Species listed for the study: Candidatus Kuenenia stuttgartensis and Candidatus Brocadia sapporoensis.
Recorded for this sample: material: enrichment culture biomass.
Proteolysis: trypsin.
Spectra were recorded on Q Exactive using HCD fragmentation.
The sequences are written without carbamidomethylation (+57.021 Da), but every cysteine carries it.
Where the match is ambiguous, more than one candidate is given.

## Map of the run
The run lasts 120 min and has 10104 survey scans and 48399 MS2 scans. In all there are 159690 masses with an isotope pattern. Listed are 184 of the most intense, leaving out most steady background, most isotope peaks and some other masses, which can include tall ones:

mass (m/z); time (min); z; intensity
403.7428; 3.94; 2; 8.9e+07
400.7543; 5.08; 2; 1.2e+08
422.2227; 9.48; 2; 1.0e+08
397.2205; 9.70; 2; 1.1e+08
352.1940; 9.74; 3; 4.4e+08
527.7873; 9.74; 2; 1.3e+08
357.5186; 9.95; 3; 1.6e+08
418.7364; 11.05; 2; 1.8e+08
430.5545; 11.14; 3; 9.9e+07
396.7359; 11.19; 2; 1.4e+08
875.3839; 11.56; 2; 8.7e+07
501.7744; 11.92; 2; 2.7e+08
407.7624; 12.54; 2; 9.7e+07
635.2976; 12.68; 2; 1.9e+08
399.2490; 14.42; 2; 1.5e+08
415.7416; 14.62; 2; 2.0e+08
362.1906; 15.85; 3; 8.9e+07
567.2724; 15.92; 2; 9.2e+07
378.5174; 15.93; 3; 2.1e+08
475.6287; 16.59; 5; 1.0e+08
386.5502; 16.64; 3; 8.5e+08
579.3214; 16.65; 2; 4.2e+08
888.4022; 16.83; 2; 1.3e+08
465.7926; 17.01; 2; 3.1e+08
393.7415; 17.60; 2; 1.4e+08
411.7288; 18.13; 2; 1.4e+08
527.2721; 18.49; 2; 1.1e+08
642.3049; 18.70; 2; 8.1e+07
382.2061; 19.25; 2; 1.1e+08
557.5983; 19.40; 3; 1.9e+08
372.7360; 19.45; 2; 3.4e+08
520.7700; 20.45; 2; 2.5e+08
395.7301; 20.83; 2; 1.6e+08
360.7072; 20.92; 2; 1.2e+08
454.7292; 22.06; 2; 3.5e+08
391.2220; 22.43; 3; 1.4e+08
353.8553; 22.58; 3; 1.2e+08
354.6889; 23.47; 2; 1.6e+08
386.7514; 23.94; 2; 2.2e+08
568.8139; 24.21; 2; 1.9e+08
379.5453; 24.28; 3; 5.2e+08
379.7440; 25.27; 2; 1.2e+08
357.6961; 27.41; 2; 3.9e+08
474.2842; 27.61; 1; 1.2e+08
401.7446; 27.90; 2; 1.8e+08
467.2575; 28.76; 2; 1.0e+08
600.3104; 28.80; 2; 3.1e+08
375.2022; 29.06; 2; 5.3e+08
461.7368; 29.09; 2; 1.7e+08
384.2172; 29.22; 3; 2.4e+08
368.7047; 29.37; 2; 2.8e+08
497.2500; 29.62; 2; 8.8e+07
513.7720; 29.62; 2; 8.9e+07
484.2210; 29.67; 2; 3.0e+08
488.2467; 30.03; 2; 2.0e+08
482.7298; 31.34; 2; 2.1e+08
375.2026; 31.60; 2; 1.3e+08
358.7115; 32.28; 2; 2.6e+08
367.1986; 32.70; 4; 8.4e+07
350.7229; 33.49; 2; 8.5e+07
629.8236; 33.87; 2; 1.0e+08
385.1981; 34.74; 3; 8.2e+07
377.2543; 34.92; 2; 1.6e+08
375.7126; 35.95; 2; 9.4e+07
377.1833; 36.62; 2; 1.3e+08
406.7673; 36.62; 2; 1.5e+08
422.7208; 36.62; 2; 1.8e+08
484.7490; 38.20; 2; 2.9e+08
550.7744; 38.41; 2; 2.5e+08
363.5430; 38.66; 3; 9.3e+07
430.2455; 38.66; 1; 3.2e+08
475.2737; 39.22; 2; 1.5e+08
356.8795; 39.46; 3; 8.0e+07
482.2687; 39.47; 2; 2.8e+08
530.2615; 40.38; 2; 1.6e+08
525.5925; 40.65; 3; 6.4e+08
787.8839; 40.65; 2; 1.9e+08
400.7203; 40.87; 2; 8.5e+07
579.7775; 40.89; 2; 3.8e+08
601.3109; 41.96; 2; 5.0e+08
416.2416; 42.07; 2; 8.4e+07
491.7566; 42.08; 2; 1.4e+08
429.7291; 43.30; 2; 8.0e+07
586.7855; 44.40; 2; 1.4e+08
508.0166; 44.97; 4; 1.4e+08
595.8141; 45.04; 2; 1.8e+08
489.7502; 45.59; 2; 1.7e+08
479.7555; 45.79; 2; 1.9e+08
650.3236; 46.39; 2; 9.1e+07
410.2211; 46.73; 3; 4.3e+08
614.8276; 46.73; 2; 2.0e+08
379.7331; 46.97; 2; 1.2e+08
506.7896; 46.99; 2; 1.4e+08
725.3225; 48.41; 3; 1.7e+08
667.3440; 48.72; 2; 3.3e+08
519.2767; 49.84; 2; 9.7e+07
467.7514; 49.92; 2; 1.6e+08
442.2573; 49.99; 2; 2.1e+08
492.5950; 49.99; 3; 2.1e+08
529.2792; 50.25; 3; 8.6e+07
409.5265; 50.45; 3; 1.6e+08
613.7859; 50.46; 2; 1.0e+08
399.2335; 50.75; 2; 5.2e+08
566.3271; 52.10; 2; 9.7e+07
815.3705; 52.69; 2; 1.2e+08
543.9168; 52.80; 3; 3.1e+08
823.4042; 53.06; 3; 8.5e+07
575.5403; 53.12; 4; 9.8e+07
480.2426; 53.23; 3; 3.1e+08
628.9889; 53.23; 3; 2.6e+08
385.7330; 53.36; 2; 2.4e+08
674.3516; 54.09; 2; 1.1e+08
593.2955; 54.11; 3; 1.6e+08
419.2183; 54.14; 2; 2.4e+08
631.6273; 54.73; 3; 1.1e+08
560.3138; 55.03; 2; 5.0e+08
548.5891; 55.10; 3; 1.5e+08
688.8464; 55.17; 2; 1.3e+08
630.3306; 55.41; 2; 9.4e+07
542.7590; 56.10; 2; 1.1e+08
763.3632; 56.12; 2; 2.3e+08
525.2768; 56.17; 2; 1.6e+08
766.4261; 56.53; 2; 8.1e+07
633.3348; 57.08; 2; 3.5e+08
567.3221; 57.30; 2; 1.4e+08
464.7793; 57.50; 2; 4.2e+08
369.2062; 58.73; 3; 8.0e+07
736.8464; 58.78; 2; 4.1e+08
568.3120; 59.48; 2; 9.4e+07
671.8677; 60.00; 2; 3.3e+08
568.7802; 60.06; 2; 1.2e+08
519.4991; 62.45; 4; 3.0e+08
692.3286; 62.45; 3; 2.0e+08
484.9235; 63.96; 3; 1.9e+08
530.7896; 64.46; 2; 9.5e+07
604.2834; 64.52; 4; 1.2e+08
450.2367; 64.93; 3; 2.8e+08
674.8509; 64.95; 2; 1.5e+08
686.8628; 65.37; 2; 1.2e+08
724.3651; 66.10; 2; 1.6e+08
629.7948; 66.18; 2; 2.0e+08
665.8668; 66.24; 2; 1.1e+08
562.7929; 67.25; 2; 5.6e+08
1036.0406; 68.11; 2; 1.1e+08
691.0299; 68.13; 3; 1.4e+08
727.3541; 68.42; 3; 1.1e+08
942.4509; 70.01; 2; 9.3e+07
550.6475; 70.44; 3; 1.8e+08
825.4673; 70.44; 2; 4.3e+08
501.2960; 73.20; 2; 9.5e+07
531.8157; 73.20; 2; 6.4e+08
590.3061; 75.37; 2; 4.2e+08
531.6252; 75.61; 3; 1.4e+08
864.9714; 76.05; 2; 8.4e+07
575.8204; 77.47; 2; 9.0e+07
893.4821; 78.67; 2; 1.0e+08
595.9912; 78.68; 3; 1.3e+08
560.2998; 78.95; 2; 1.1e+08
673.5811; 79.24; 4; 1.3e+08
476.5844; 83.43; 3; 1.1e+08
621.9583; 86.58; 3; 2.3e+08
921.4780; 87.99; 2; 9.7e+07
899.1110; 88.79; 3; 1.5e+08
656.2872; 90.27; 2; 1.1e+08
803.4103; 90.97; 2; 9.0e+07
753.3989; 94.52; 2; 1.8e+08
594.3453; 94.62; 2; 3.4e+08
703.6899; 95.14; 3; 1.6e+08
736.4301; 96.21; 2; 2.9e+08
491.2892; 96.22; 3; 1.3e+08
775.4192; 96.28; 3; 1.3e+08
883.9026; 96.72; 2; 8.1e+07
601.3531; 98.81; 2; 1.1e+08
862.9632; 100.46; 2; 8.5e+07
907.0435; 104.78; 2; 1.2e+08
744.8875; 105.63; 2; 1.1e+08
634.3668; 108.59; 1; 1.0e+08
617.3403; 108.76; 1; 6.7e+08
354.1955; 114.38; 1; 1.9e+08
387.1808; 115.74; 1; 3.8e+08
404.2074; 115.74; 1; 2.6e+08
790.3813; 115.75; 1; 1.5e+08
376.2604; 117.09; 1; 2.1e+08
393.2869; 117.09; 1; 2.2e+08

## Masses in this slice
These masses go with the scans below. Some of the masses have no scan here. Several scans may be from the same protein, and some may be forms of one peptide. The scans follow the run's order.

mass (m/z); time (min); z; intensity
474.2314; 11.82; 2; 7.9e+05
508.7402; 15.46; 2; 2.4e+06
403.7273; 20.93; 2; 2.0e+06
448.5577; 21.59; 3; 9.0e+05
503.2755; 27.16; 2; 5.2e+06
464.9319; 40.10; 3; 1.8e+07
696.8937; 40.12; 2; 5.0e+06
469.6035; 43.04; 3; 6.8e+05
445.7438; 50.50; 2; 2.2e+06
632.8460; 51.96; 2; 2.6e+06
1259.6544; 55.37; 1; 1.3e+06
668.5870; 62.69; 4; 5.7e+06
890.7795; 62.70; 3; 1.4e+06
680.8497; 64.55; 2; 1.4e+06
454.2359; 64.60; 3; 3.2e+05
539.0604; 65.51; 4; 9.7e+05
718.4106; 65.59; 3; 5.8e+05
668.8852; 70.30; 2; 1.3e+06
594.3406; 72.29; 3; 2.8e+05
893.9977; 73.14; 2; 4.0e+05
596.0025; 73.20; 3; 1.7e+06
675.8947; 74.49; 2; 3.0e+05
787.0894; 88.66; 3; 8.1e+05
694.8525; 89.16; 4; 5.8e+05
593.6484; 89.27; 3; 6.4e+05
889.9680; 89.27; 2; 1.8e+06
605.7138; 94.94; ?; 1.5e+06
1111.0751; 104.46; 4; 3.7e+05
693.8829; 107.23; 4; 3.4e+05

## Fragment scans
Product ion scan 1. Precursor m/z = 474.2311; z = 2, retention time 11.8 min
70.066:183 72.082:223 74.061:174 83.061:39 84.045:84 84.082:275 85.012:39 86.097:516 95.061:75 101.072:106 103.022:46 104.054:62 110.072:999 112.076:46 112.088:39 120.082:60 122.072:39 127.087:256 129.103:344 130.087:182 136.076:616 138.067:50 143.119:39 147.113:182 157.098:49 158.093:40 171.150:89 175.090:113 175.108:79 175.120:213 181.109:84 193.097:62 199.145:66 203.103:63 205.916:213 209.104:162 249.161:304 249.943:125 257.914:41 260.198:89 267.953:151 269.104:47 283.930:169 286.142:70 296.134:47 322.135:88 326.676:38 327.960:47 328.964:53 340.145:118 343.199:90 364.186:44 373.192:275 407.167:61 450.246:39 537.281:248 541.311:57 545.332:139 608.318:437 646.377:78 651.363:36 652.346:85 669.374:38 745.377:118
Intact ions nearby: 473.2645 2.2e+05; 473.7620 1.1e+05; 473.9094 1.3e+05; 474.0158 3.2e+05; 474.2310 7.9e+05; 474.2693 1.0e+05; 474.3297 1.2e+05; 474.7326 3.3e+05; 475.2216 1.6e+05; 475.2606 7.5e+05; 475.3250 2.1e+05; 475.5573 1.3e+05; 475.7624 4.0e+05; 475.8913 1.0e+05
Explained peaks: 110.072: immonium H, 608.318: y5, 373.192: y6++, 537.281: y4, 175.120: y1, 745.377: y6, 340.145: b3, 175.090: a2, 101.072: immonium Q, 322.135: b3-H2O, 84.045: immonium Q-NH3, 104.054: immonium M, 120.082: immonium F, 296.134: int. HAS, 364.186: y6-H2O++, 158.093: y1-NH3, 112.088: immonium R-NH3, 450.246: y3
Candidate peptides:
1) AMHASFQR [99%]
Source protein: MoxR-like ATPase in aerotolerance operon (KsCSTR_19160, Q1Q2G9, Kuenenia stuttgartiensis)

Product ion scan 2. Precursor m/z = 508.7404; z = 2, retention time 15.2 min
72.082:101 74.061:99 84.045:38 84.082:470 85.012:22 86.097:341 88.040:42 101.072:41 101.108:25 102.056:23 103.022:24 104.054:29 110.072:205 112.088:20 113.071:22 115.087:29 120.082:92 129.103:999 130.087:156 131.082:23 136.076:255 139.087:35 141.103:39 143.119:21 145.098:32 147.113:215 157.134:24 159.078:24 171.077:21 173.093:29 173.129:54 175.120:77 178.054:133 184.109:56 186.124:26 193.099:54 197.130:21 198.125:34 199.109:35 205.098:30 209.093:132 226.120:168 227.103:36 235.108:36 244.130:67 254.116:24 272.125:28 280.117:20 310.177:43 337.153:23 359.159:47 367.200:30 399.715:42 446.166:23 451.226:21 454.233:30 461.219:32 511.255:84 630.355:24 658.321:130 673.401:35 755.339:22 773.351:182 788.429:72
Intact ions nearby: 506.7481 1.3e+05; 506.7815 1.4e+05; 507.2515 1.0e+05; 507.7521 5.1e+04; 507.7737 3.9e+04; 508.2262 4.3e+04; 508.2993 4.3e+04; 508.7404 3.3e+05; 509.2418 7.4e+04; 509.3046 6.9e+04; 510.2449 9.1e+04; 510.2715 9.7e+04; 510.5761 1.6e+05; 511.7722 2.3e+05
Explained peaks: 129.103: y1-H2O, 84.082: immonium K-NH3, 136.076: immonium Y, 147.113: y1, 773.351: y7, 226.120: b2-H2O, 130.087: y1-NH3, 658.321: y6, 120.082: immonium F, 511.255: y5, 244.130: b2, 359.159: b3, 310.177: y2, 88.040: a1, 227.103: b2-NH3, 367.200: y3, 454.233: y4, 101.108: immonium K, 755.339: y7-H2O, 451.226: y8++
Candidate peptides:
1) DKDFGSGYK [99%]
Source protein: Exported protein (KsCSTR_37890, Q1Q637, Kuenenia stuttgartiensis)

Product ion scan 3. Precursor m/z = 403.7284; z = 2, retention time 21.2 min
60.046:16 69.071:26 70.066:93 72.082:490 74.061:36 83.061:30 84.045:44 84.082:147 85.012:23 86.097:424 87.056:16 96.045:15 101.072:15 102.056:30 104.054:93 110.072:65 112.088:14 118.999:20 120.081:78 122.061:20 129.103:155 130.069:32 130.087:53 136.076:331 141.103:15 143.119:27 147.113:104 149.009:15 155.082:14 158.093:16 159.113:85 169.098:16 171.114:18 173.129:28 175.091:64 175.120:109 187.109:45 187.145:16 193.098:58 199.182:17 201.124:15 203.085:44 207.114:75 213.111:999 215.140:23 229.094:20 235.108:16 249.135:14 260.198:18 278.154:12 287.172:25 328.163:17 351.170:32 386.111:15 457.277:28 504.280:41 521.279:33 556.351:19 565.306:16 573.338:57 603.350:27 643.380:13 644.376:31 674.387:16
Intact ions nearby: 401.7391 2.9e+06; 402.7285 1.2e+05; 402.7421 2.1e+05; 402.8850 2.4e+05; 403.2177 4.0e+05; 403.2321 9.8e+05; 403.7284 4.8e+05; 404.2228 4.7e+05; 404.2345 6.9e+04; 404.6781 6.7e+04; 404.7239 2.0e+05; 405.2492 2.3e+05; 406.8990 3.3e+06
Explained peaks: 72.082: immonium V, 86.097: immonium L/I, 129.103: y1-H2O, 84.082: immonium K-NH3, 147.113: y1, 104.054: immonium M, 159.113: a2, 130.087: y1-NH3, 187.109: b2, 521.279: y5, 351.170: y3, 457.277: y5-CH4SO, 287.172: y3-CH4SO, 60.046: immonium S, 169.098: b2-H2O, 643.380: y7-CH4SO
Candidate peptides:
1) VSVGIM(+15.99)GK [90%]
Source protein: Exported protein (KsCSTR_37890, Q1Q637, Kuenenia stuttgartiensis)

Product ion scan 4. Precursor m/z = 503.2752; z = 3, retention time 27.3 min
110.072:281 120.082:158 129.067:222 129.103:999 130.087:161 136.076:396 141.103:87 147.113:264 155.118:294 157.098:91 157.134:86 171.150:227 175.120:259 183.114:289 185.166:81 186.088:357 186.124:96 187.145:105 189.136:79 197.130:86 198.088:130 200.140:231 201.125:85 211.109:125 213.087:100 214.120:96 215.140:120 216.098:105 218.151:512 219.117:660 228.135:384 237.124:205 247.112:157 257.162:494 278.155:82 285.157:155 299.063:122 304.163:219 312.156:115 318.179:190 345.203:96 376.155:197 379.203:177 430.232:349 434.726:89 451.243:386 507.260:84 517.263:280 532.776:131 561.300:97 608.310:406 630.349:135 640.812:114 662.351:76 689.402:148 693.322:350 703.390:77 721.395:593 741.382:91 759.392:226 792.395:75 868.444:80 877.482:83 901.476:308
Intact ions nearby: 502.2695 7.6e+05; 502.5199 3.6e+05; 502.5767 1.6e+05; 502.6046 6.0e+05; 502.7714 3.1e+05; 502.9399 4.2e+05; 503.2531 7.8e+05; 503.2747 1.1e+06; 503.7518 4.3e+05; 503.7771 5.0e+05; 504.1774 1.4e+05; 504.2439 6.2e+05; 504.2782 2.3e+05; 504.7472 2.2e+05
Explained peaks: 136.076: immonium Y, 451.243: y7++, 228.135: b2, 901.476: y7, 175.120: y1, 200.140: a2, 304.163: y2, 376.155: int. YPD, 689.402: y5, 532.776: y8++, 211.109: b2-NH3, 561.300: y4, 345.203: y5++
Candidate peptides:
1) LNITYPDKKEER selected as M+2 [99%]
Source protein: MoxR-like ATPase in aerotolerance operon (KsCSTR_19160, Q1Q2G9, Kuenenia stuttgartiensis)

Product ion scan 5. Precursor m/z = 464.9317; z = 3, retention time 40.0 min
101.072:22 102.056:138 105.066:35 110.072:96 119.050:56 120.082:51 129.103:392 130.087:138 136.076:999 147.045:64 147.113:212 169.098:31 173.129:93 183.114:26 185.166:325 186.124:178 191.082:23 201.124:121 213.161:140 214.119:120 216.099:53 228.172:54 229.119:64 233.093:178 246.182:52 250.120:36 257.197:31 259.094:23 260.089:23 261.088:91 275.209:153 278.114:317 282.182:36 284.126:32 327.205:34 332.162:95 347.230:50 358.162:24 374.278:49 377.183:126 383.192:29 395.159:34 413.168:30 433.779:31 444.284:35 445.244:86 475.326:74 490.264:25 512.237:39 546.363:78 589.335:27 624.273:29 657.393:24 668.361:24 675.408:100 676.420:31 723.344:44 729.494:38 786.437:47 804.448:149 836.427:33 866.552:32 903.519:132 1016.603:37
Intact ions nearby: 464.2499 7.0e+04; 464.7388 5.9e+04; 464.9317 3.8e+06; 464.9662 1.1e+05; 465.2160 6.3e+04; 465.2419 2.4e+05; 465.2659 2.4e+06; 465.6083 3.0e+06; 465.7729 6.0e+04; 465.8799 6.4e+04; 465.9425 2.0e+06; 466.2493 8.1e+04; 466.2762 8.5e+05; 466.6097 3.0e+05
Explained peaks: 136.076: immonium Y, 129.103: y1-H2O, 185.166: int. VI-CO, 278.114: b2, 147.113: y1, 186.124: int. NV-CO, 275.209: y2, 804.448: y7, 213.161: int. VI, 130.087: y1-NH3, 102.056: immonium E, 903.519: y8, 377.183: b3, 214.119: int. NV, 675.408: y6, 261.088: b2-NH3, 546.363: y5, 475.326: y4, 229.119: int. VE, 228.172: int. VK, 374.278: y3, 786.437: y7-H2O, 1016.603: y9, 250.120: a2, 327.205: int. NVI, 257.197: y2-H2O, 589.335: b5, 490.264: b4, 358.162: int. VEE, 657.393: y6-H2O, 259.094: int. EE
Candidate peptides:
1) YNVIVEEATVKK [99%]
Source protein: Exported protein (KsCSTR_37890, Q1Q637, Kuenenia stuttgartiensis)
Probable second peptide in the scan: LSQEAHAVLVTVK (3+, m/z 465.61): 201.124: b2, 246.182: y2, 347.230: y3, 729.494: y7, 836.427: b8, 866.552: y8

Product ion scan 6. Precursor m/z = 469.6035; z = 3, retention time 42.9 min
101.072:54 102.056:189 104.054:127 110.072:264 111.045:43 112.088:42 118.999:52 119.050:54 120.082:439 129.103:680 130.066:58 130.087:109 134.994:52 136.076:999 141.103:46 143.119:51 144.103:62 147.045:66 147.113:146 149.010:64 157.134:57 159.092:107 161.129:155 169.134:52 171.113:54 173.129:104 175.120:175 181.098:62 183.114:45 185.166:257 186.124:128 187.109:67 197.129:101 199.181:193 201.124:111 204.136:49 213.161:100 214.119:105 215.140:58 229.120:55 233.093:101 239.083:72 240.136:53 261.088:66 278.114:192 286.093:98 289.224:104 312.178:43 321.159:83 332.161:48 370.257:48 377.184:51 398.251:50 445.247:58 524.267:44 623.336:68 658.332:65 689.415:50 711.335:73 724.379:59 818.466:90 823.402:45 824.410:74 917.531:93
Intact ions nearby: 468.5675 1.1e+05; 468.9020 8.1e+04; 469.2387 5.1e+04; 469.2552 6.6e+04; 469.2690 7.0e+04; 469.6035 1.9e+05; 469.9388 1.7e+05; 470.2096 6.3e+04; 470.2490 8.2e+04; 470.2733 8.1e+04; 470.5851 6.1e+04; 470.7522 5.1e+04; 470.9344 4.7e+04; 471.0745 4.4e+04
Compared with scan 5, the neutral mass is about 14.02 Da heavier. The peaks in common include scan 5's b2, b3 and y1. Shifted by that mass: that scan's y2 to 289.224, y6 to 689.415, y7 to 818.466, y8 to 917.531.
Explained peaks: 136.076: immonium Y, 129.103: y1-H2O, 278.114: b2, 102.056: immonium E, 147.113: y1, 130.087: y1-NH3, 289.224: y2, 917.531: y8, 818.466: y7, 261.088: b2-NH3, 377.184: b3, 689.415: y6
Candidate peptides:
1) YNVIVEEATVK(+14.02)K [75%]
2) YNVIVEE(+14.02)ATVKK [10%]
Source protein: Exported protein (KsCSTR_37890, Q1Q637, Kuenenia stuttgartiensis)

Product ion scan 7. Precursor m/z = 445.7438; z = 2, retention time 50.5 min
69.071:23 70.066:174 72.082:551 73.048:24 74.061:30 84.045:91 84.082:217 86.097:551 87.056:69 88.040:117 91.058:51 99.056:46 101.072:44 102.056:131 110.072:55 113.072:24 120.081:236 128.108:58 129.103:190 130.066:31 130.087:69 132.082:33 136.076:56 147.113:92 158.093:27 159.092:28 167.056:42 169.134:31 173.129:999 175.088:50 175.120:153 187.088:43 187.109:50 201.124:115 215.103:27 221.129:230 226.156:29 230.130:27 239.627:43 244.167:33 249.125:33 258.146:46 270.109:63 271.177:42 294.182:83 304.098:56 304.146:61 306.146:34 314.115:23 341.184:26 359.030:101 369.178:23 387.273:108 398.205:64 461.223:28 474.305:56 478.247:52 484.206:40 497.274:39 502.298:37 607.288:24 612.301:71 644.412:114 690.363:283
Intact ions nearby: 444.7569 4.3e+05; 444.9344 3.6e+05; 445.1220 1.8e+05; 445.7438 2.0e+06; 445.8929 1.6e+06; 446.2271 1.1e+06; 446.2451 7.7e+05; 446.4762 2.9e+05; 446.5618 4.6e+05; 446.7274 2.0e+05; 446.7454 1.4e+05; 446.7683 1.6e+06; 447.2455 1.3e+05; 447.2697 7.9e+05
Explained peaks: 173.129: a2, 72.082: immonium V, 86.097: immonium L/I, 690.363: y6, 175.120: y1, 88.040: immonium D, 201.124: b2, 387.273: y3, 304.098: int. GMD, 187.109: int. DV-CO, 258.146: b3, 271.177: y2-NH3, 502.298: y4, 215.103: int. DV, 158.093: y1-NH3
Candidate peptides:
1) SIGMDVLR [99%]
Source protein: MoxR-like ATPase in aerotolerance operon (KsCSTR_19160, Q1Q2G9, Kuenenia stuttgartiensis)

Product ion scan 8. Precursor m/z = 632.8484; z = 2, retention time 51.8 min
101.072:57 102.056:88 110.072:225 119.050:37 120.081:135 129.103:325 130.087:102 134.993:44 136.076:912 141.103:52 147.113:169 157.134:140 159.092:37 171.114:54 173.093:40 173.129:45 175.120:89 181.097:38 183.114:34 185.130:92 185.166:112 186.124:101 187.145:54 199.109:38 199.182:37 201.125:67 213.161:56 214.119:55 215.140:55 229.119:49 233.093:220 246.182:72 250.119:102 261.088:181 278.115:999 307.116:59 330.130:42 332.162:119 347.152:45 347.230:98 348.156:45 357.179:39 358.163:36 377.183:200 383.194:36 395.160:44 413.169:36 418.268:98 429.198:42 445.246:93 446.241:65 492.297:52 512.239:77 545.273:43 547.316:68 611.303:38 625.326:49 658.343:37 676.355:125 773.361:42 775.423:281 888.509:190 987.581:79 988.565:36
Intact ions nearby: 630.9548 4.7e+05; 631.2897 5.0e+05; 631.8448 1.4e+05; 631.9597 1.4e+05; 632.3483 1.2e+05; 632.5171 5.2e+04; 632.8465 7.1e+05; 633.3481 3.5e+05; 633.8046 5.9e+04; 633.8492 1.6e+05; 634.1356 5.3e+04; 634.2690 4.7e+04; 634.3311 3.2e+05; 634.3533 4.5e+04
Relative to scan 5, the neutral mass is about 128.09 Da lighter. The peaks in common include scan 5's b2, b3 and y1. Shifted by that mass: that scan's y3 to 246.182 (y2 here), y4 to 347.230 (y3 here), y5 to 418.268 (y4 here), y6 to 547.316 (y5 here), y7 to 676.355 (y6 here).
Explained peaks: 278.115: b2, 136.076: immonium Y, 129.103: y1-H2O, 775.423: y7, 377.183: b3, 888.509: y8, 261.088: b2-NH3, 147.113: y1, 676.355: y6, 185.166: int. VI-CO, 130.087: y1-NH3, 250.119: a2, 186.124: int. NV-CO, 418.268: y4, 347.230: y3, 102.056: immonium E, 987.581: y9, 246.182: y2, 547.316: y5, 201.125: int. TV, 213.161: int. VI, 214.119: int. NV, 229.119: int. VE, 173.129: int. TV-CO, 330.130: int. EEA, 429.198: int. VEEA, 173.093: int. AT, 658.343: y6-H2O, 358.163: int. VEE, 183.114: int. TV-H2O
Candidate peptides:
1) YNVIVEEATVK [99%]
Source protein: Exported protein (KsCSTR_37890, Q1Q637, Kuenenia stuttgartiensis)

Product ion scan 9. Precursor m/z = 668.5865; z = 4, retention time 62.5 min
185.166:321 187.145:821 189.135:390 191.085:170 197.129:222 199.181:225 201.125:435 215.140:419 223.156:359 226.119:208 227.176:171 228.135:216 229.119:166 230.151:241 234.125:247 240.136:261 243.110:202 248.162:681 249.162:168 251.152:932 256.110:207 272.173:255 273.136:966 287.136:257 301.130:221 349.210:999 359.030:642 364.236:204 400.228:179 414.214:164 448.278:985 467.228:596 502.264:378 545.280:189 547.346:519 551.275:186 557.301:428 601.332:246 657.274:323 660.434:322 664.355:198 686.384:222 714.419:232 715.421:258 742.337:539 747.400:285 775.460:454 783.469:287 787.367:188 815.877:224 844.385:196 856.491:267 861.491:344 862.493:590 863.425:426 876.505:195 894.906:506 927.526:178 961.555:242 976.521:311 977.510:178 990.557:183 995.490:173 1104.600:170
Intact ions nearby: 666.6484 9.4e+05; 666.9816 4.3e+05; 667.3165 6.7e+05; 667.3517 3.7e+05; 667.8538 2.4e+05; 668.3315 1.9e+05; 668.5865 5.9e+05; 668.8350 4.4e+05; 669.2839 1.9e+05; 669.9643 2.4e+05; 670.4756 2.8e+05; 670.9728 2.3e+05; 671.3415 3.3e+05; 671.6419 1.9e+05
Explained peaks: 349.210: y3, 448.278: y4, 273.136: a2, 248.162: y2, 547.346: y5, 775.460: y7, 660.434: y6, 230.151: y2-H2O, 301.130: b2, 364.236: int. LHL, 664.355: b5, 876.505: y8, 551.275: b4, 990.557: y9, 995.490: y19-NH3++, 1104.600: y10, 414.214: b3
Candidate peptides:
1) NWLHLQDGSGSQDKNNTDLVVTTK selected as M+1 [95%]
Source protein: Exported protein (KsCSTR_37890, Q1Q637, Kuenenia stuttgartiensis)

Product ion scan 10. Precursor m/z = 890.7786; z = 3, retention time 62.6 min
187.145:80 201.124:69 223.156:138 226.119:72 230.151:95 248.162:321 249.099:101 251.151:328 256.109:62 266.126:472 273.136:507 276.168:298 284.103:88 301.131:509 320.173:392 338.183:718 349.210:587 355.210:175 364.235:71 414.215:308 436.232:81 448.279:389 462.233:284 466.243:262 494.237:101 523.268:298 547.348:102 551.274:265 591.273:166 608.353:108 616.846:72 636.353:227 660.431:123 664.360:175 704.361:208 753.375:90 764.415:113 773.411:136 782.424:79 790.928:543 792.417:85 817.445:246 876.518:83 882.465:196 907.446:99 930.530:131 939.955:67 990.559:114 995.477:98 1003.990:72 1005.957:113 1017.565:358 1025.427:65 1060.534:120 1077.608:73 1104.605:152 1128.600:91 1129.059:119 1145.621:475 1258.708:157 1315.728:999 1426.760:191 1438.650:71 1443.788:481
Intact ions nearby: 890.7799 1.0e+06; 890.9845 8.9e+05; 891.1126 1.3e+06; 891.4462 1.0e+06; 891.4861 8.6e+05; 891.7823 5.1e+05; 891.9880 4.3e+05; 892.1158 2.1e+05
Explained peaks: 349.210: y3, 301.131: b2, 273.136: a2, 448.279: y4, 248.162: y2, 414.215: b3, 551.274: b4, 664.360: b5, 1104.605: y10, 660.431: y6, 1060.534: y20++, 1129.059: y21++, 990.559: y9, 1005.957: b18++, 547.348: y5, 494.237: int. HLQD, 907.446: b7, 995.477: y19-NH3++, 230.151: y2-H2O, 284.103: b2-NH3, 792.417: b6, 876.518: y8, 616.846: y11++, 1003.990: y19++, 1438.650: b13, 364.235: int. LHL, 939.955: y18++
Candidate peptides:
1) NWLHLQDGSGSQDKNNTDLVVTTK [99%]
Source protein: Exported protein (KsCSTR_37890, Q1Q637, Kuenenia stuttgartiensis)
Probable second peptide in the scan: SIHQGIQSIIIEGETR (2+, m/z 890.98): 201.124: b2, 276.168: y2, 338.183: b3, 462.233: y4, 466.243: b4, 523.268: b5, 591.273: y5, 636.353: b6, 704.361: y6, 817.445: y7, 930.530: y8, 1017.565: y9, 1077.608: b10, 1145.621: y10, 1258.708: y11, 1315.728: y12, 1443.788: y13

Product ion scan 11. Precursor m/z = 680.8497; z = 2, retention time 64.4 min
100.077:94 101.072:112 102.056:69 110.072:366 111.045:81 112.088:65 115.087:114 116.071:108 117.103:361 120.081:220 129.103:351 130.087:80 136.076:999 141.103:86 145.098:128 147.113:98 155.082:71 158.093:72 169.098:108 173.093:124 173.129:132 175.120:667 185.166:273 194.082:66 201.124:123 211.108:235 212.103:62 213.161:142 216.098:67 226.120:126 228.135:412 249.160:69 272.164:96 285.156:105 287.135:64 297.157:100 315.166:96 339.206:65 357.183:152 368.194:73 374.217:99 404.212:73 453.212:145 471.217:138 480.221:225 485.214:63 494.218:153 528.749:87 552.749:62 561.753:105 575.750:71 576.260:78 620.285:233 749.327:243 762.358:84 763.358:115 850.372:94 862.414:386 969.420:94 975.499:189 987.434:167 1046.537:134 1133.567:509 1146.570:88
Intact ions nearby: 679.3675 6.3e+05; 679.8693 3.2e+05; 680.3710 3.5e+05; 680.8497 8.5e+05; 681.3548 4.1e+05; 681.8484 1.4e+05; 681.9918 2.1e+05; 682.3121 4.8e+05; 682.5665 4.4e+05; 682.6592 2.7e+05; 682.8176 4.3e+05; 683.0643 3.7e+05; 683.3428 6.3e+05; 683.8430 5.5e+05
Explained peaks: 175.120: y1, 1133.567: y10, 228.135: b2, 862.414: y7, 749.327: y6, 211.108: b2-NH3, 620.285: y5, 975.499: y8, 1046.537: y9, 101.072: immonium Q, 297.157: b3-H2O, 272.164: int. SAL, 315.166: b3, 368.194: b4-H2O, 158.093: y1-NH3, 102.056: immonium E, 112.088: immonium R-NH3, 287.135: int. QSA
Candidate peptides:
1) VQSALLEAMQDR [99%]
Source protein: MoxR-like ATPase in aerotolerance operon (KsCSTR_19160, Q1Q2G9, Kuenenia stuttgartiensis)

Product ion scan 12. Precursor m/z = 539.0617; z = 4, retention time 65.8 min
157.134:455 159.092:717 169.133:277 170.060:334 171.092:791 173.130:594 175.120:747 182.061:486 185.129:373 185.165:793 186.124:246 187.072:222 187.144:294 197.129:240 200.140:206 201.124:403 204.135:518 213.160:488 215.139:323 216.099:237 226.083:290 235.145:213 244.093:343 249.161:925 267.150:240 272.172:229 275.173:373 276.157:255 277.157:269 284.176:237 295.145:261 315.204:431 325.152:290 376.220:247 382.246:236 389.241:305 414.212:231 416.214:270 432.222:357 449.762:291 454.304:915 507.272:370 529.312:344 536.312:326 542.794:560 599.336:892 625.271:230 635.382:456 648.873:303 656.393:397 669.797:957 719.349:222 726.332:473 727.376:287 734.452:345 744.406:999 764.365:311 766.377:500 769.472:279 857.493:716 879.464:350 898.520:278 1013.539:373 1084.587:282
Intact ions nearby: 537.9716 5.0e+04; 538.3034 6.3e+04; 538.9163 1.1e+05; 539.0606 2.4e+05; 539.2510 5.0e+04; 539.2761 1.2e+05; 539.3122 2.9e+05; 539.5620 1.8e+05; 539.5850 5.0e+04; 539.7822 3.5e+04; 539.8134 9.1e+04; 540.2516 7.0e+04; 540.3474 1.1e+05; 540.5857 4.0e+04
Explained peaks: 744.406: b7, 599.336: y11++, 857.493: b8, 542.794: y10++, 315.204: y3, 201.124: y2-NH3, 656.393: y6, 1013.539: y9, 507.272: y9++, 529.312: b5, 648.873: y12++, 449.762: y8++, 727.376: b7-NH3, 1084.587: y10, 769.472: y7, 898.520: y8, 186.124: b2, 382.246: b4, 200.140: y2-H2O
Candidate peptides:
1) KGPVFTNIVLADEINRAPAK [99%]
Source protein: MoxR-like ATPase in aerotolerance operon (KsCSTR_19160, Q1Q2G9, Kuenenia stuttgartiensis)

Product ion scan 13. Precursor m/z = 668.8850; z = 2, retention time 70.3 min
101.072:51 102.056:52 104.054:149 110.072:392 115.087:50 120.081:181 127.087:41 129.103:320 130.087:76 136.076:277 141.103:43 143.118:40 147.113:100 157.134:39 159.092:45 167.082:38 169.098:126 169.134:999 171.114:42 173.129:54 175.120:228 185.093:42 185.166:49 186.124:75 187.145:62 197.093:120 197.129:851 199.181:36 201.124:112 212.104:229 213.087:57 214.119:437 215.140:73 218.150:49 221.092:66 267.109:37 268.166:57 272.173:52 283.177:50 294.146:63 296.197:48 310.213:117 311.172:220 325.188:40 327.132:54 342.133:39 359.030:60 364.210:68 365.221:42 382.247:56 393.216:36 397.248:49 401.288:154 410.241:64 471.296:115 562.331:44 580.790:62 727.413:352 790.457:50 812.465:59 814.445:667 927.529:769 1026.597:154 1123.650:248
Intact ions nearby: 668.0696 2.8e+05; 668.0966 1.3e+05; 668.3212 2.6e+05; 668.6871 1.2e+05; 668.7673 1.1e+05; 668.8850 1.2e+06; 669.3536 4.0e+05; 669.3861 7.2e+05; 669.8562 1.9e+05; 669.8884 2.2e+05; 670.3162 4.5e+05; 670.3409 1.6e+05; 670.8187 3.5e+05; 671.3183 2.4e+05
Explained peaks: 927.529: y8, 814.445: y7, 214.119: b2, 727.413: y6, 1123.650: y10, 175.120: y1, 311.172: b3, 1026.597: y9, 401.288: y3, 197.093: b2-NH3, 310.213: int. PVI, 186.124: a2, 364.210: y6++, 410.241: b4, 294.146: b3-NH3, 382.247: a4, 327.132: int. PND, 283.177: a3, 397.248: int. PVIS, 562.331: y10++, 393.216: b4-NH3
Candidate peptides:
1) VNPVISPNDILR [99%]
Source protein: MoxR-like ATPase in aerotolerance operon (KsCSTR_19160, Q1Q2G9, Kuenenia stuttgartiensis)

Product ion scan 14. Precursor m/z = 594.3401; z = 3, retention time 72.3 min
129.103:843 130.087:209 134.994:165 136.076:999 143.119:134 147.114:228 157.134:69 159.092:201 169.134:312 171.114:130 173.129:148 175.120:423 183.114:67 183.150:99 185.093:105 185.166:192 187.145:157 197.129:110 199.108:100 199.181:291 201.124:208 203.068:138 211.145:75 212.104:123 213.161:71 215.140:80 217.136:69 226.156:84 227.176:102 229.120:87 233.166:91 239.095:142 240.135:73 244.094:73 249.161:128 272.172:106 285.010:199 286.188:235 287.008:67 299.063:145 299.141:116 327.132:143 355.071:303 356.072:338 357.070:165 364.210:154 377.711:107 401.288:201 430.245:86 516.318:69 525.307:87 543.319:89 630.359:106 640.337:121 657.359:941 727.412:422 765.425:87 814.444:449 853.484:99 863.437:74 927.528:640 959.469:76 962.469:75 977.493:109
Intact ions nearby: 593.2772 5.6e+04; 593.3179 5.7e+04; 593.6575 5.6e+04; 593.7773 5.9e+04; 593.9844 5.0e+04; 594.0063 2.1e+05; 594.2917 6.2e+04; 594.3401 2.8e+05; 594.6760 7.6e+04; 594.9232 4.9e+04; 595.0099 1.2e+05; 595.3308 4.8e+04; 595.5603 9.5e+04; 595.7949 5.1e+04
Explained peaks: 657.359: b6, 927.528: y8, 814.444: y7, 175.120: y1, 727.412: y6, 401.288: y3, 364.210: y6++, 327.132: int. PND, 203.068: b2, 640.337: b6-NH3, 377.711: b7++, 630.359: y5, 853.484: b8, 543.319: b5, 525.307: b5-H2O, 516.318: y4
Candidate peptides:
1) SDIKVNPVISPNDILR selected as M+1 [99%]
Source protein: MoxR-like ATPase in aerotolerance operon (KsCSTR_19160, Q1Q2G9, Kuenenia stuttgartiensis)

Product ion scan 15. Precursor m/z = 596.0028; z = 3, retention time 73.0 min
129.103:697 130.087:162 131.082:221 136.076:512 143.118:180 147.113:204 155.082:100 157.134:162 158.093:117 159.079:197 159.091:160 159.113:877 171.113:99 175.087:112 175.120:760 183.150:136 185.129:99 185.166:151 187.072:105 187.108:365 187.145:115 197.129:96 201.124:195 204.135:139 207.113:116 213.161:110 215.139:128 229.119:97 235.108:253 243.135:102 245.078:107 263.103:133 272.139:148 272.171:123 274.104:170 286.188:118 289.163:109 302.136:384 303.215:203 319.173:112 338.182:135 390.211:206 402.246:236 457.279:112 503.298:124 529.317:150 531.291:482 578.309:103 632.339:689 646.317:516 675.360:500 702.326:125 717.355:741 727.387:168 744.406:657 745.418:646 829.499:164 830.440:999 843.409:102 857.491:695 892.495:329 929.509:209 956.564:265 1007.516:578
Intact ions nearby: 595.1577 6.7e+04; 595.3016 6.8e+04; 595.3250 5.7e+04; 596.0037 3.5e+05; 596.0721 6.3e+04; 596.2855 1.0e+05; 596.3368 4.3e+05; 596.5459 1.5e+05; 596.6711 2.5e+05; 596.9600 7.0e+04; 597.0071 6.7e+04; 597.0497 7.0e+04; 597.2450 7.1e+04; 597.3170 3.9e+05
Relative to scan 12, this peptide measures about 367.23 Da lighter. The peaks in common include that scan's b5, b7 and b8. Moved by the same mass: that scan's y6 to 289.163 (y2 here), y7 to 402.246 (y3 here), y8 to 531.291 (y4 here), y9 to 646.317 (y5 here), y10 to 717.355 (y6 here).
Explained peaks: 830.440: y7, 175.120: y1, 717.355: y6, 857.491: b8, 744.406: b7, 646.317: y5, 531.291: y4, 956.564: b9, 402.246: y3, 929.509: y8, 727.387: b7-NH3, 829.499: a8, 529.317: b5, 272.139: y2-NH3, 158.093: y1-NH3, 289.163: y2
Candidate peptides:
1) KGPVFTNIVLADEINR [99%]
Source protein: MoxR-like ATPase in aerotolerance operon (KsCSTR_19160, Q1Q2G9, Kuenenia stuttgartiensis)

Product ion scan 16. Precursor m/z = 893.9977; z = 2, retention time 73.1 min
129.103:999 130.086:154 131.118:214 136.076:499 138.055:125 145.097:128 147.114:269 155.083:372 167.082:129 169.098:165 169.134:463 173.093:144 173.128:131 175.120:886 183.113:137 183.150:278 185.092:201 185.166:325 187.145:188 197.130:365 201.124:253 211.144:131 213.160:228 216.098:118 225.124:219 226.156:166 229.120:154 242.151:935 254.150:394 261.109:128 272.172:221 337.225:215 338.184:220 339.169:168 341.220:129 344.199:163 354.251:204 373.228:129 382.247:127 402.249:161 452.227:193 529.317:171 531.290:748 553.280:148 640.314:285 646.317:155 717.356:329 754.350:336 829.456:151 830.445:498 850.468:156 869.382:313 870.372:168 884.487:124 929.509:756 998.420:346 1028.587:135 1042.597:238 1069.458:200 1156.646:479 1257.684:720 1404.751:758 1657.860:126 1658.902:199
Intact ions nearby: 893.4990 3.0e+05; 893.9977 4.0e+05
Explained peaks: 175.120: y1, 1404.751: y12, 929.509: y8, 531.290: y4, 1257.684: y11, 830.445: y7, 1156.646: y10, 254.150: int. GPV, 717.356: y6, 1042.597: y9, 354.251: a4, 529.317: b5, 169.098: b2-NH3, 344.199: int. PVF, 402.249: y3, 646.317: y5, 829.456: y15++, 382.247: b4, 884.487: precursor-H2O++
Candidate peptides:
1) KGPVFTNIVLADEINR selected as M+1 [99%]
Source protein: MoxR-like ATPase in aerotolerance operon (KsCSTR_19160, Q1Q2G9, Kuenenia stuttgartiensis)

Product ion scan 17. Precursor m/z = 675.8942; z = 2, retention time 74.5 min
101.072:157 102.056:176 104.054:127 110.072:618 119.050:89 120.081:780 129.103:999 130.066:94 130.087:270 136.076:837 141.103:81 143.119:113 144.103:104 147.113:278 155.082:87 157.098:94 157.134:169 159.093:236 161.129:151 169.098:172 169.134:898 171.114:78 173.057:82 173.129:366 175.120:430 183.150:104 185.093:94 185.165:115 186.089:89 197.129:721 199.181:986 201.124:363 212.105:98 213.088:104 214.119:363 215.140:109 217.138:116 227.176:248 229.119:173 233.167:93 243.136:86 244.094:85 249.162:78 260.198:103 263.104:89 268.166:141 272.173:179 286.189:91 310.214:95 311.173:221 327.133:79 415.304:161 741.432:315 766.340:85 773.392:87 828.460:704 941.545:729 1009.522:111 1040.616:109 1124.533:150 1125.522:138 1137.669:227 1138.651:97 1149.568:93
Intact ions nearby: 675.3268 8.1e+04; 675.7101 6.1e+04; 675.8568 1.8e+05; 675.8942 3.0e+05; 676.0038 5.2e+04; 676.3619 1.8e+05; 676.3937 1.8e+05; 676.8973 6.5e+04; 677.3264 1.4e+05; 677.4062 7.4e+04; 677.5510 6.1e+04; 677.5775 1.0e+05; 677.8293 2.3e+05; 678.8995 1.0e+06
Explained peaks: none made
Candidate peptides: no confident match

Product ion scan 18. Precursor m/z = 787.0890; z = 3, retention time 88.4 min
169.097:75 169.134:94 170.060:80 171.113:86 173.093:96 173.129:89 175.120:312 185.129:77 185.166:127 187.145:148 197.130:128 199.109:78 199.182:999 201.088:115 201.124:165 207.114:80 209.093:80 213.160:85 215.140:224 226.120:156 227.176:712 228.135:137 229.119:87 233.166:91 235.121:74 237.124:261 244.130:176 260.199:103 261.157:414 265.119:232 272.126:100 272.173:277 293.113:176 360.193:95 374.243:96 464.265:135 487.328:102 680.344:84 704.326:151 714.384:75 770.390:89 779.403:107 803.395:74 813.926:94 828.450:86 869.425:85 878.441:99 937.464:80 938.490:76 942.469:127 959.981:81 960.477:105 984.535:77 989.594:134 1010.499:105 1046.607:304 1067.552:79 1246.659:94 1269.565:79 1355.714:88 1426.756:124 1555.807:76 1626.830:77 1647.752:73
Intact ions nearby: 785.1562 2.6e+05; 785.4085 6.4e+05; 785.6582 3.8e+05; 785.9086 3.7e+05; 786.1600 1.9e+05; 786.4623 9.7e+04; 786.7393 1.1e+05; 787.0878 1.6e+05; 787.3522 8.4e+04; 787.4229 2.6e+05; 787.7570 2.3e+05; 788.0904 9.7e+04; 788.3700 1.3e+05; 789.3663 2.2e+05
Explained peaks: 199.182: a2, 227.176: b2, 261.157: y2, 244.130: y2-NH3, 1426.756: y12, 960.477: y16++ isotope, 1010.499: y17++, 487.328: y4, 272.126: int. AEA, 878.441: y15++, 374.243: y3, 813.926: y14++, 1355.714: y11, 828.450: y7, 869.425: y15-H2O++, 959.981: y16++, 984.535: y8, 1626.830: y14, 1555.807: y13
Candidate peptides:
1) IIITYEAEAEEIRPEDIINK [99%]
Source protein: MoxR-like ATPase in aerotolerance operon (KsCSTR_19160, Q1Q2G9, Kuenenia stuttgartiensis)

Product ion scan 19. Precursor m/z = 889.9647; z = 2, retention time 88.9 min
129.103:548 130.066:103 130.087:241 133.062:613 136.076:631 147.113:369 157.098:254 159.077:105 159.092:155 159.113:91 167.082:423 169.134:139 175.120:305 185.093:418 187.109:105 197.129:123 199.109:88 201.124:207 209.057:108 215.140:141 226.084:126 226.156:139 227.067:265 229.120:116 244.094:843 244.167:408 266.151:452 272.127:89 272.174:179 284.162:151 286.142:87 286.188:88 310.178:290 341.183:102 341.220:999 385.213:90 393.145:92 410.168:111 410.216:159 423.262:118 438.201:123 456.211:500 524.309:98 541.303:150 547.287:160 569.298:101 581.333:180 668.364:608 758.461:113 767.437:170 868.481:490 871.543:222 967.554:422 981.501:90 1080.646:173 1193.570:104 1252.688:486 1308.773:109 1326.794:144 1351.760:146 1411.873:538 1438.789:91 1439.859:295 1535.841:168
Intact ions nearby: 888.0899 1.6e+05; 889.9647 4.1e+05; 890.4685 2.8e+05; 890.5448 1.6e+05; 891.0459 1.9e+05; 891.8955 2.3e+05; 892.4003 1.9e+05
Explained peaks: 244.094: b2, 136.076: immonium Y, 668.364: y6, 129.103: y1-H2O, 456.211: int. PSVGD, 868.481: y8, 1252.688: y12, 266.151: int. PSV-H2O, 967.554: y9, 147.113: y1, 310.178: y2, 227.067: b2-NH3, 130.087: y1-NH3, 581.333: y5, 1080.646: y10, 767.437: y7, 1535.841: y15, 284.162: int. PSV, 1351.760: y13, 226.084: b2-H2O, 423.262: y3, 410.168: b4-H2O, 341.183: int. PSVG, 569.298: int. PSVGDI, 524.309: y4, 1438.789: y14, 385.213: int. VGDI, 272.127: int. VGD, 286.142: int. GDI
Candidate peptides:
1) DQPSVGDIVTVSGTLYK [99%]
Source protein: Exported protein (KsCSTR_37890, Q1Q637, Kuenenia stuttgartiensis)

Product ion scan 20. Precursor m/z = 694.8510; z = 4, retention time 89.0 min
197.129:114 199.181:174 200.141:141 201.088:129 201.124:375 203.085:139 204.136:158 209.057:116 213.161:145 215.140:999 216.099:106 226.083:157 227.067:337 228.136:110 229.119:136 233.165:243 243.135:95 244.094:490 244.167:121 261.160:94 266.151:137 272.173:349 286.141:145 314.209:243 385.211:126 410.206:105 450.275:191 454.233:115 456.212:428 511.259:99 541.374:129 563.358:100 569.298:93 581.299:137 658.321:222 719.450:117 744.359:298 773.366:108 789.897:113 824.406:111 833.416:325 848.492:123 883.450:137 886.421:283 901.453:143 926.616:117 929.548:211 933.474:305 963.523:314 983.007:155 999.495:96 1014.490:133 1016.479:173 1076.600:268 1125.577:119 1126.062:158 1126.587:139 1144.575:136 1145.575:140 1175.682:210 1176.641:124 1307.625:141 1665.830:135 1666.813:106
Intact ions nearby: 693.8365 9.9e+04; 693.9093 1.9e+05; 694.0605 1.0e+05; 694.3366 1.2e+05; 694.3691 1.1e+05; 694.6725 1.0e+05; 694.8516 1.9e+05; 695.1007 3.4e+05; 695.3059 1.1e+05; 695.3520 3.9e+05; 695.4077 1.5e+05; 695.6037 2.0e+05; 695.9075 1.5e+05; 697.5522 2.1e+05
Compared with scan 19, the neutral mass is about 997.46 Da heavier. The peaks in common include scan 19's b2. Moved by the same mass: that scan's y1 to 1144.575 (y10 here), y2 to 1307.625 (y11 here), y6 to 1665.830 (y15 here).
Explained peaks: 244.094: b2, 456.212: int. PSVGD, 227.067: b2-NH3, 833.416: y15++, 933.474: y17++, 314.209: int. IVT, 658.321: y6, 1016.479: y9, 226.083: b2-H2O, 983.007: y18++, 286.141: int. GDI, 901.453: y8, 1307.625: y11, 1145.575: y10 isotope, 883.450: y8-H2O, 1144.575: y10, 1665.830: y15, 385.211: int. VGDI, 1125.577: y21++, 454.233: y4, 789.897: y14++, 824.406: y15-H2O++, 773.366: y7, 216.099: a2, 511.259: y5, 569.298: int. PSVGDI
Candidate peptides:
1) DQPSVGDIVTVSGTLYKDKDFGSGYK [99%]
Source protein: Exported protein (KsCSTR_37890, Q1Q637, Kuenenia stuttgartiensis)

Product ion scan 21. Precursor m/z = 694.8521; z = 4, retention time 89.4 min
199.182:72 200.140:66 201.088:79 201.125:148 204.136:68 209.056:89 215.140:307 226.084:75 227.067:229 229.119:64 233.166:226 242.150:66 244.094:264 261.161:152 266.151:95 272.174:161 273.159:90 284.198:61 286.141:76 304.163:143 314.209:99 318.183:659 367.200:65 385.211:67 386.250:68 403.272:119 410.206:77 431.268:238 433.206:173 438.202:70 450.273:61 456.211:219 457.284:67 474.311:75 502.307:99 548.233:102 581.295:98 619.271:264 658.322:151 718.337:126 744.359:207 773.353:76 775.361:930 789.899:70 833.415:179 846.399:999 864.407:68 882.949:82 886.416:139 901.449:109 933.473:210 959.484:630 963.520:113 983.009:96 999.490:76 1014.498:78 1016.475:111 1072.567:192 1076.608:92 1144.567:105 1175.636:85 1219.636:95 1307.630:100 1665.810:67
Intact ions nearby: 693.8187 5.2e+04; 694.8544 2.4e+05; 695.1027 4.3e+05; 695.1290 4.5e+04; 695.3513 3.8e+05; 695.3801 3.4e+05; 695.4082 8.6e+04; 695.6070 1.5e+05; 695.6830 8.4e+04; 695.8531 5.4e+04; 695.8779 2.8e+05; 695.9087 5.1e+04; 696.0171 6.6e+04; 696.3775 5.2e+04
The same precursor as scan 20 and at about the same time. Recurring here: that scan's y9, y10, y11, y14++, y15, y15++, y17++ and y18++.
Explained peaks: 244.094: b2, 227.067: b2-NH3, 933.473: y17++, 833.415: y15++, 658.322: y6, 1016.475: y9, 901.449: y8, 1144.567: y10, 1307.630: y11, 983.009: y18++, 882.949: y16++, 773.353: y7, 226.084: b2-H2O, 789.899: y14++, 1665.810: y15, 367.200: y3
Candidate peptides:
1) DQPSVGDIVTVSGTLYKDKDFGSGYK [99%]
Source protein: Exported protein (KsCSTR_37890, Q1Q637, Kuenenia stuttgartiensis)
Probable second peptide in the scan: GLFLLAGVADEER (2+, m/z 695.38): 304.163: y2, 318.183: b3, 431.268: b4, 433.206: y3, 548.233: y4, 619.271: y5, 718.337: y6, 775.361: y7, 846.399: y8, 959.484: y9, 1072.567: y10, 1219.636: y11

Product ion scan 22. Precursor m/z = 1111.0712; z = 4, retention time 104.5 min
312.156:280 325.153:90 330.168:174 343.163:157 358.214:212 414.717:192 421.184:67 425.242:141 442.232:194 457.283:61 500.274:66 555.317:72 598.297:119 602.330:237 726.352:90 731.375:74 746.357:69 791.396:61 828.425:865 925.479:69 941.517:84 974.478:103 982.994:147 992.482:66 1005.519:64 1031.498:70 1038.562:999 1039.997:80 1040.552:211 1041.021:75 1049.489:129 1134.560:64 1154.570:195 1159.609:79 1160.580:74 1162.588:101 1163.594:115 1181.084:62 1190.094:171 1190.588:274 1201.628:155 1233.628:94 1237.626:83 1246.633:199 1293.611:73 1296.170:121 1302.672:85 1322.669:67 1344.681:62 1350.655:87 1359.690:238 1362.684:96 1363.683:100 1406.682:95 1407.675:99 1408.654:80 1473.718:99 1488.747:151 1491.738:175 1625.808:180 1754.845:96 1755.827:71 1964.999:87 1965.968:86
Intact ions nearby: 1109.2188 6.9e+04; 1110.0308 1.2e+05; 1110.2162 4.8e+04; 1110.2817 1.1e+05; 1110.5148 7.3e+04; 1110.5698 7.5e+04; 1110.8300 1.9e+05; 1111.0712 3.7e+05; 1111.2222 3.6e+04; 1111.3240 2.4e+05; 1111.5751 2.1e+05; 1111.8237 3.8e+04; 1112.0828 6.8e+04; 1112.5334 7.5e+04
Explained peaks: 1038.562: y9, 828.425: y7, 312.156: b3-H2O, 1190.588: y21++ isotope, 1359.690: y12, 602.330: y5, 358.214: int. PFL, 1246.633: y22++, 1154.570: y20++, 442.232: int. EAQL, 414.717: y7++, 1625.808: y14, 1491.738: b13, 330.168: b3, 1190.094: y21++, 1201.628: y10, 1488.747: y13, 982.994: y17++, 425.242: b4-H2O, 1296.170: y23++, 974.478: y17-NH3++, 1363.683: b12 isotope, 1473.718: b13-H2O, 1754.845: y15, 1362.684: b12, 1233.628: b11, 1964.999: y17, 1302.672: y11, 941.517: y8, 1237.626: y22-H2O++, 731.375: y6, 1031.498: y18-NH3++, 925.479: y16-H2O++, 746.357: b13++, 500.274: b5, 1134.560: b30+++, 1344.681: b12-H2O, 1181.084: y21-H2O++, 457.283: int. PFLV
Candidate peptides:
1) EVTIGDETFKLEEPFLVLATQNPIEHEGTYPLPEAQLDR selected as M+2 [99%]
Source protein: MoxR-like ATPase in aerotolerance operon (KsCSTR_19160, Q1Q2G9, Kuenenia stuttgartiensis)

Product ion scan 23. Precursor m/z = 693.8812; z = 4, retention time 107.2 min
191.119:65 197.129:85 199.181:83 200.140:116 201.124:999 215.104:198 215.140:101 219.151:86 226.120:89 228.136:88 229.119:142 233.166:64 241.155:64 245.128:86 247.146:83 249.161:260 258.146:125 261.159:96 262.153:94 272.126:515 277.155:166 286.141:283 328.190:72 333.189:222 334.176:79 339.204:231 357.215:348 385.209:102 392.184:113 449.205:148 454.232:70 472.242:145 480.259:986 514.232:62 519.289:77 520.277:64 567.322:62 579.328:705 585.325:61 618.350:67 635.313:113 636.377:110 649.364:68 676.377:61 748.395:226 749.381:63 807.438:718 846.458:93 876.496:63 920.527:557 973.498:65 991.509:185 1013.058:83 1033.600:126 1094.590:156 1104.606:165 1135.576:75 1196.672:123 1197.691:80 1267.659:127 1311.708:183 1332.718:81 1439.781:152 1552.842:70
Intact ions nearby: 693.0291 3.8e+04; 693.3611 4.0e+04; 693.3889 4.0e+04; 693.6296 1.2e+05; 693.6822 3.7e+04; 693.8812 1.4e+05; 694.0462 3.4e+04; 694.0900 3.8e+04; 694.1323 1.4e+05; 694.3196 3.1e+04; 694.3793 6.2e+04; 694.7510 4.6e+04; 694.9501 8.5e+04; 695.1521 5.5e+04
Explained peaks: 201.124: b2, 480.259: y4, 807.438: y7, 579.328: y5, 920.527: y8, 272.126: int. VDG, 357.215: int. DKI, 286.141: int. DGI, 249.161: int. IY-CO, 748.395: b7, 333.189: y3, 215.104: int. VD, 1311.708: y11, 277.155: int. IY, 1439.781: y12, 449.205: int. DGIY, 472.242: b5, 229.119: int. ID, 1033.600: y9, 1196.672: y10, 392.184: int. YID, 385.209: int. VDGI, 262.153: y2, 245.128: y2-NH3, 219.151: int. VF-CO, 247.146: int. VF, 1332.718: b12, 334.176: int. GIY, 328.190: int. DIV, 454.232: b5-H2O, 520.277: int. IKDY, 567.322: b6-H2O, 585.325: b6
Candidate peptides:
1) TVVDGIYIDDKIKDYIIDIVFASR selected as M+1 [99%]
Source protein: MoxR-like ATPase in aerotolerance operon (KsCSTR_19160, Q1Q2G9, Kuenenia stuttgartiensis)

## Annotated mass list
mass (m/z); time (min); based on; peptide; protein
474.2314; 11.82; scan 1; AMHASFQR; MoxR-like ATPase in aerotolerance operon (Q1Q2G9)
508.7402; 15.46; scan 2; DKDFGSGYK; Exported protein (Q1Q637)
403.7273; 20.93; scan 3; VSVGIM(+15.99)GK; Exported protein (Q1Q637)
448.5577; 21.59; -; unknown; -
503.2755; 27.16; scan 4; LNITYPDKKEER selected as M+2; MoxR-like ATPase in aerotolerance operon (Q1Q2G9)
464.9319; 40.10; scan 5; YNVIVEEATVKK; Exported protein (Q1Q637)
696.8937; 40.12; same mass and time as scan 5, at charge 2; YNVIVEEATVKK; Exported protein (Q1Q637)
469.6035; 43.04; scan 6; YNVIVEEATVK(+14.02)K (site uncertain); Exported protein (Q1Q637)
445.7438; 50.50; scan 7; SIGMDVLR; MoxR-like ATPase in aerotolerance operon (Q1Q2G9)
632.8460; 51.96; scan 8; YNVIVEEATVK; Exported protein (Q1Q637)
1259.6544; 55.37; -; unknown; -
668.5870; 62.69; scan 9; NWLHLQDGSGSQDKNNTDLVVTTK selected as M+1; Exported protein (Q1Q637)
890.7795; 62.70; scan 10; NWLHLQDGSGSQDKNNTDLVVTTK; Exported protein (Q1Q637)
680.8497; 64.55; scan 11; VQSALLEAMQDR; MoxR-like ATPase in aerotolerance operon (Q1Q2G9)
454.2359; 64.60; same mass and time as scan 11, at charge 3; VQSALLEAMQDR; MoxR-like ATPase in aerotolerance operon (Q1Q2G9)
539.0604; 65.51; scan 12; KGPVFTNIVLADEINRAPAK; MoxR-like ATPase in aerotolerance operon (Q1Q2G9)
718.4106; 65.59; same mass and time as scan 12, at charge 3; KGPVFTNIVLADEINRAPAK; MoxR-like ATPase in aerotolerance operon (Q1Q2G9)
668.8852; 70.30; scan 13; VNPVISPNDILR; MoxR-like ATPase in aerotolerance operon (Q1Q2G9)
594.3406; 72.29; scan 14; SDIKVNPVISPNDILR selected as M+1; MoxR-like ATPase in aerotolerance operon (Q1Q2G9)
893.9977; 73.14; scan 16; KGPVFTNIVLADEINR selected as M+1; MoxR-like ATPase in aerotolerance operon (Q1Q2G9)
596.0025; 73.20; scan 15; KGPVFTNIVLADEINR; MoxR-like ATPase in aerotolerance operon (Q1Q2G9)
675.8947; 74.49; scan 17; unknown; -
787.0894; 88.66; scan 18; IIITYEAEAEEIRPEDIINK; MoxR-like ATPase in aerotolerance operon (Q1Q2G9)
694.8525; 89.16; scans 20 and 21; DQPSVGDIVTVSGTLYKDKDFGSGYK; Exported protein (Q1Q637)
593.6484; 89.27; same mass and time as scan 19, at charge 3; DQPSVGDIVTVSGTLYK; Exported protein (Q1Q637)
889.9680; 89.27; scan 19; DQPSVGDIVTVSGTLYK; Exported protein (Q1Q637)
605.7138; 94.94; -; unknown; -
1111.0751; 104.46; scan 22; EVTIGDETFKLEEPFLVLATQNPIEHEGTYPLPEAQLDR selected as M+2; MoxR-like ATPase in aerotolerance operon (Q1Q2G9)
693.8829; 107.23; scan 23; TVVDGIYIDDKIKDYIIDIVFASR selected as M+1; MoxR-like ATPase in aerotolerance operon (Q1Q2G9)

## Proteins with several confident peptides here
- Scans 1, 4, 7, 11, 12, 13, 14, 15, 16, 18, 22 and 23: 11 peptides of MoxR-like ATPase in aerotolerance operon (KsCSTR_19160, Q1Q2G9, Kuenenia stuttgartiensis). These scans cover residues 70-77, 106-176, 181-192, 203-218, 221-244, 292-299 and 302-321 of its 329 residues.
- Scans 2, 3, 5, 6, 8, 9, 10, 19, 20 and 21: 7 peptides of Exported protein (KsCSTR_37890, Q1Q637, Kuenenia stuttgartiensis). These scans cover residues 191-260 of its 260 residues.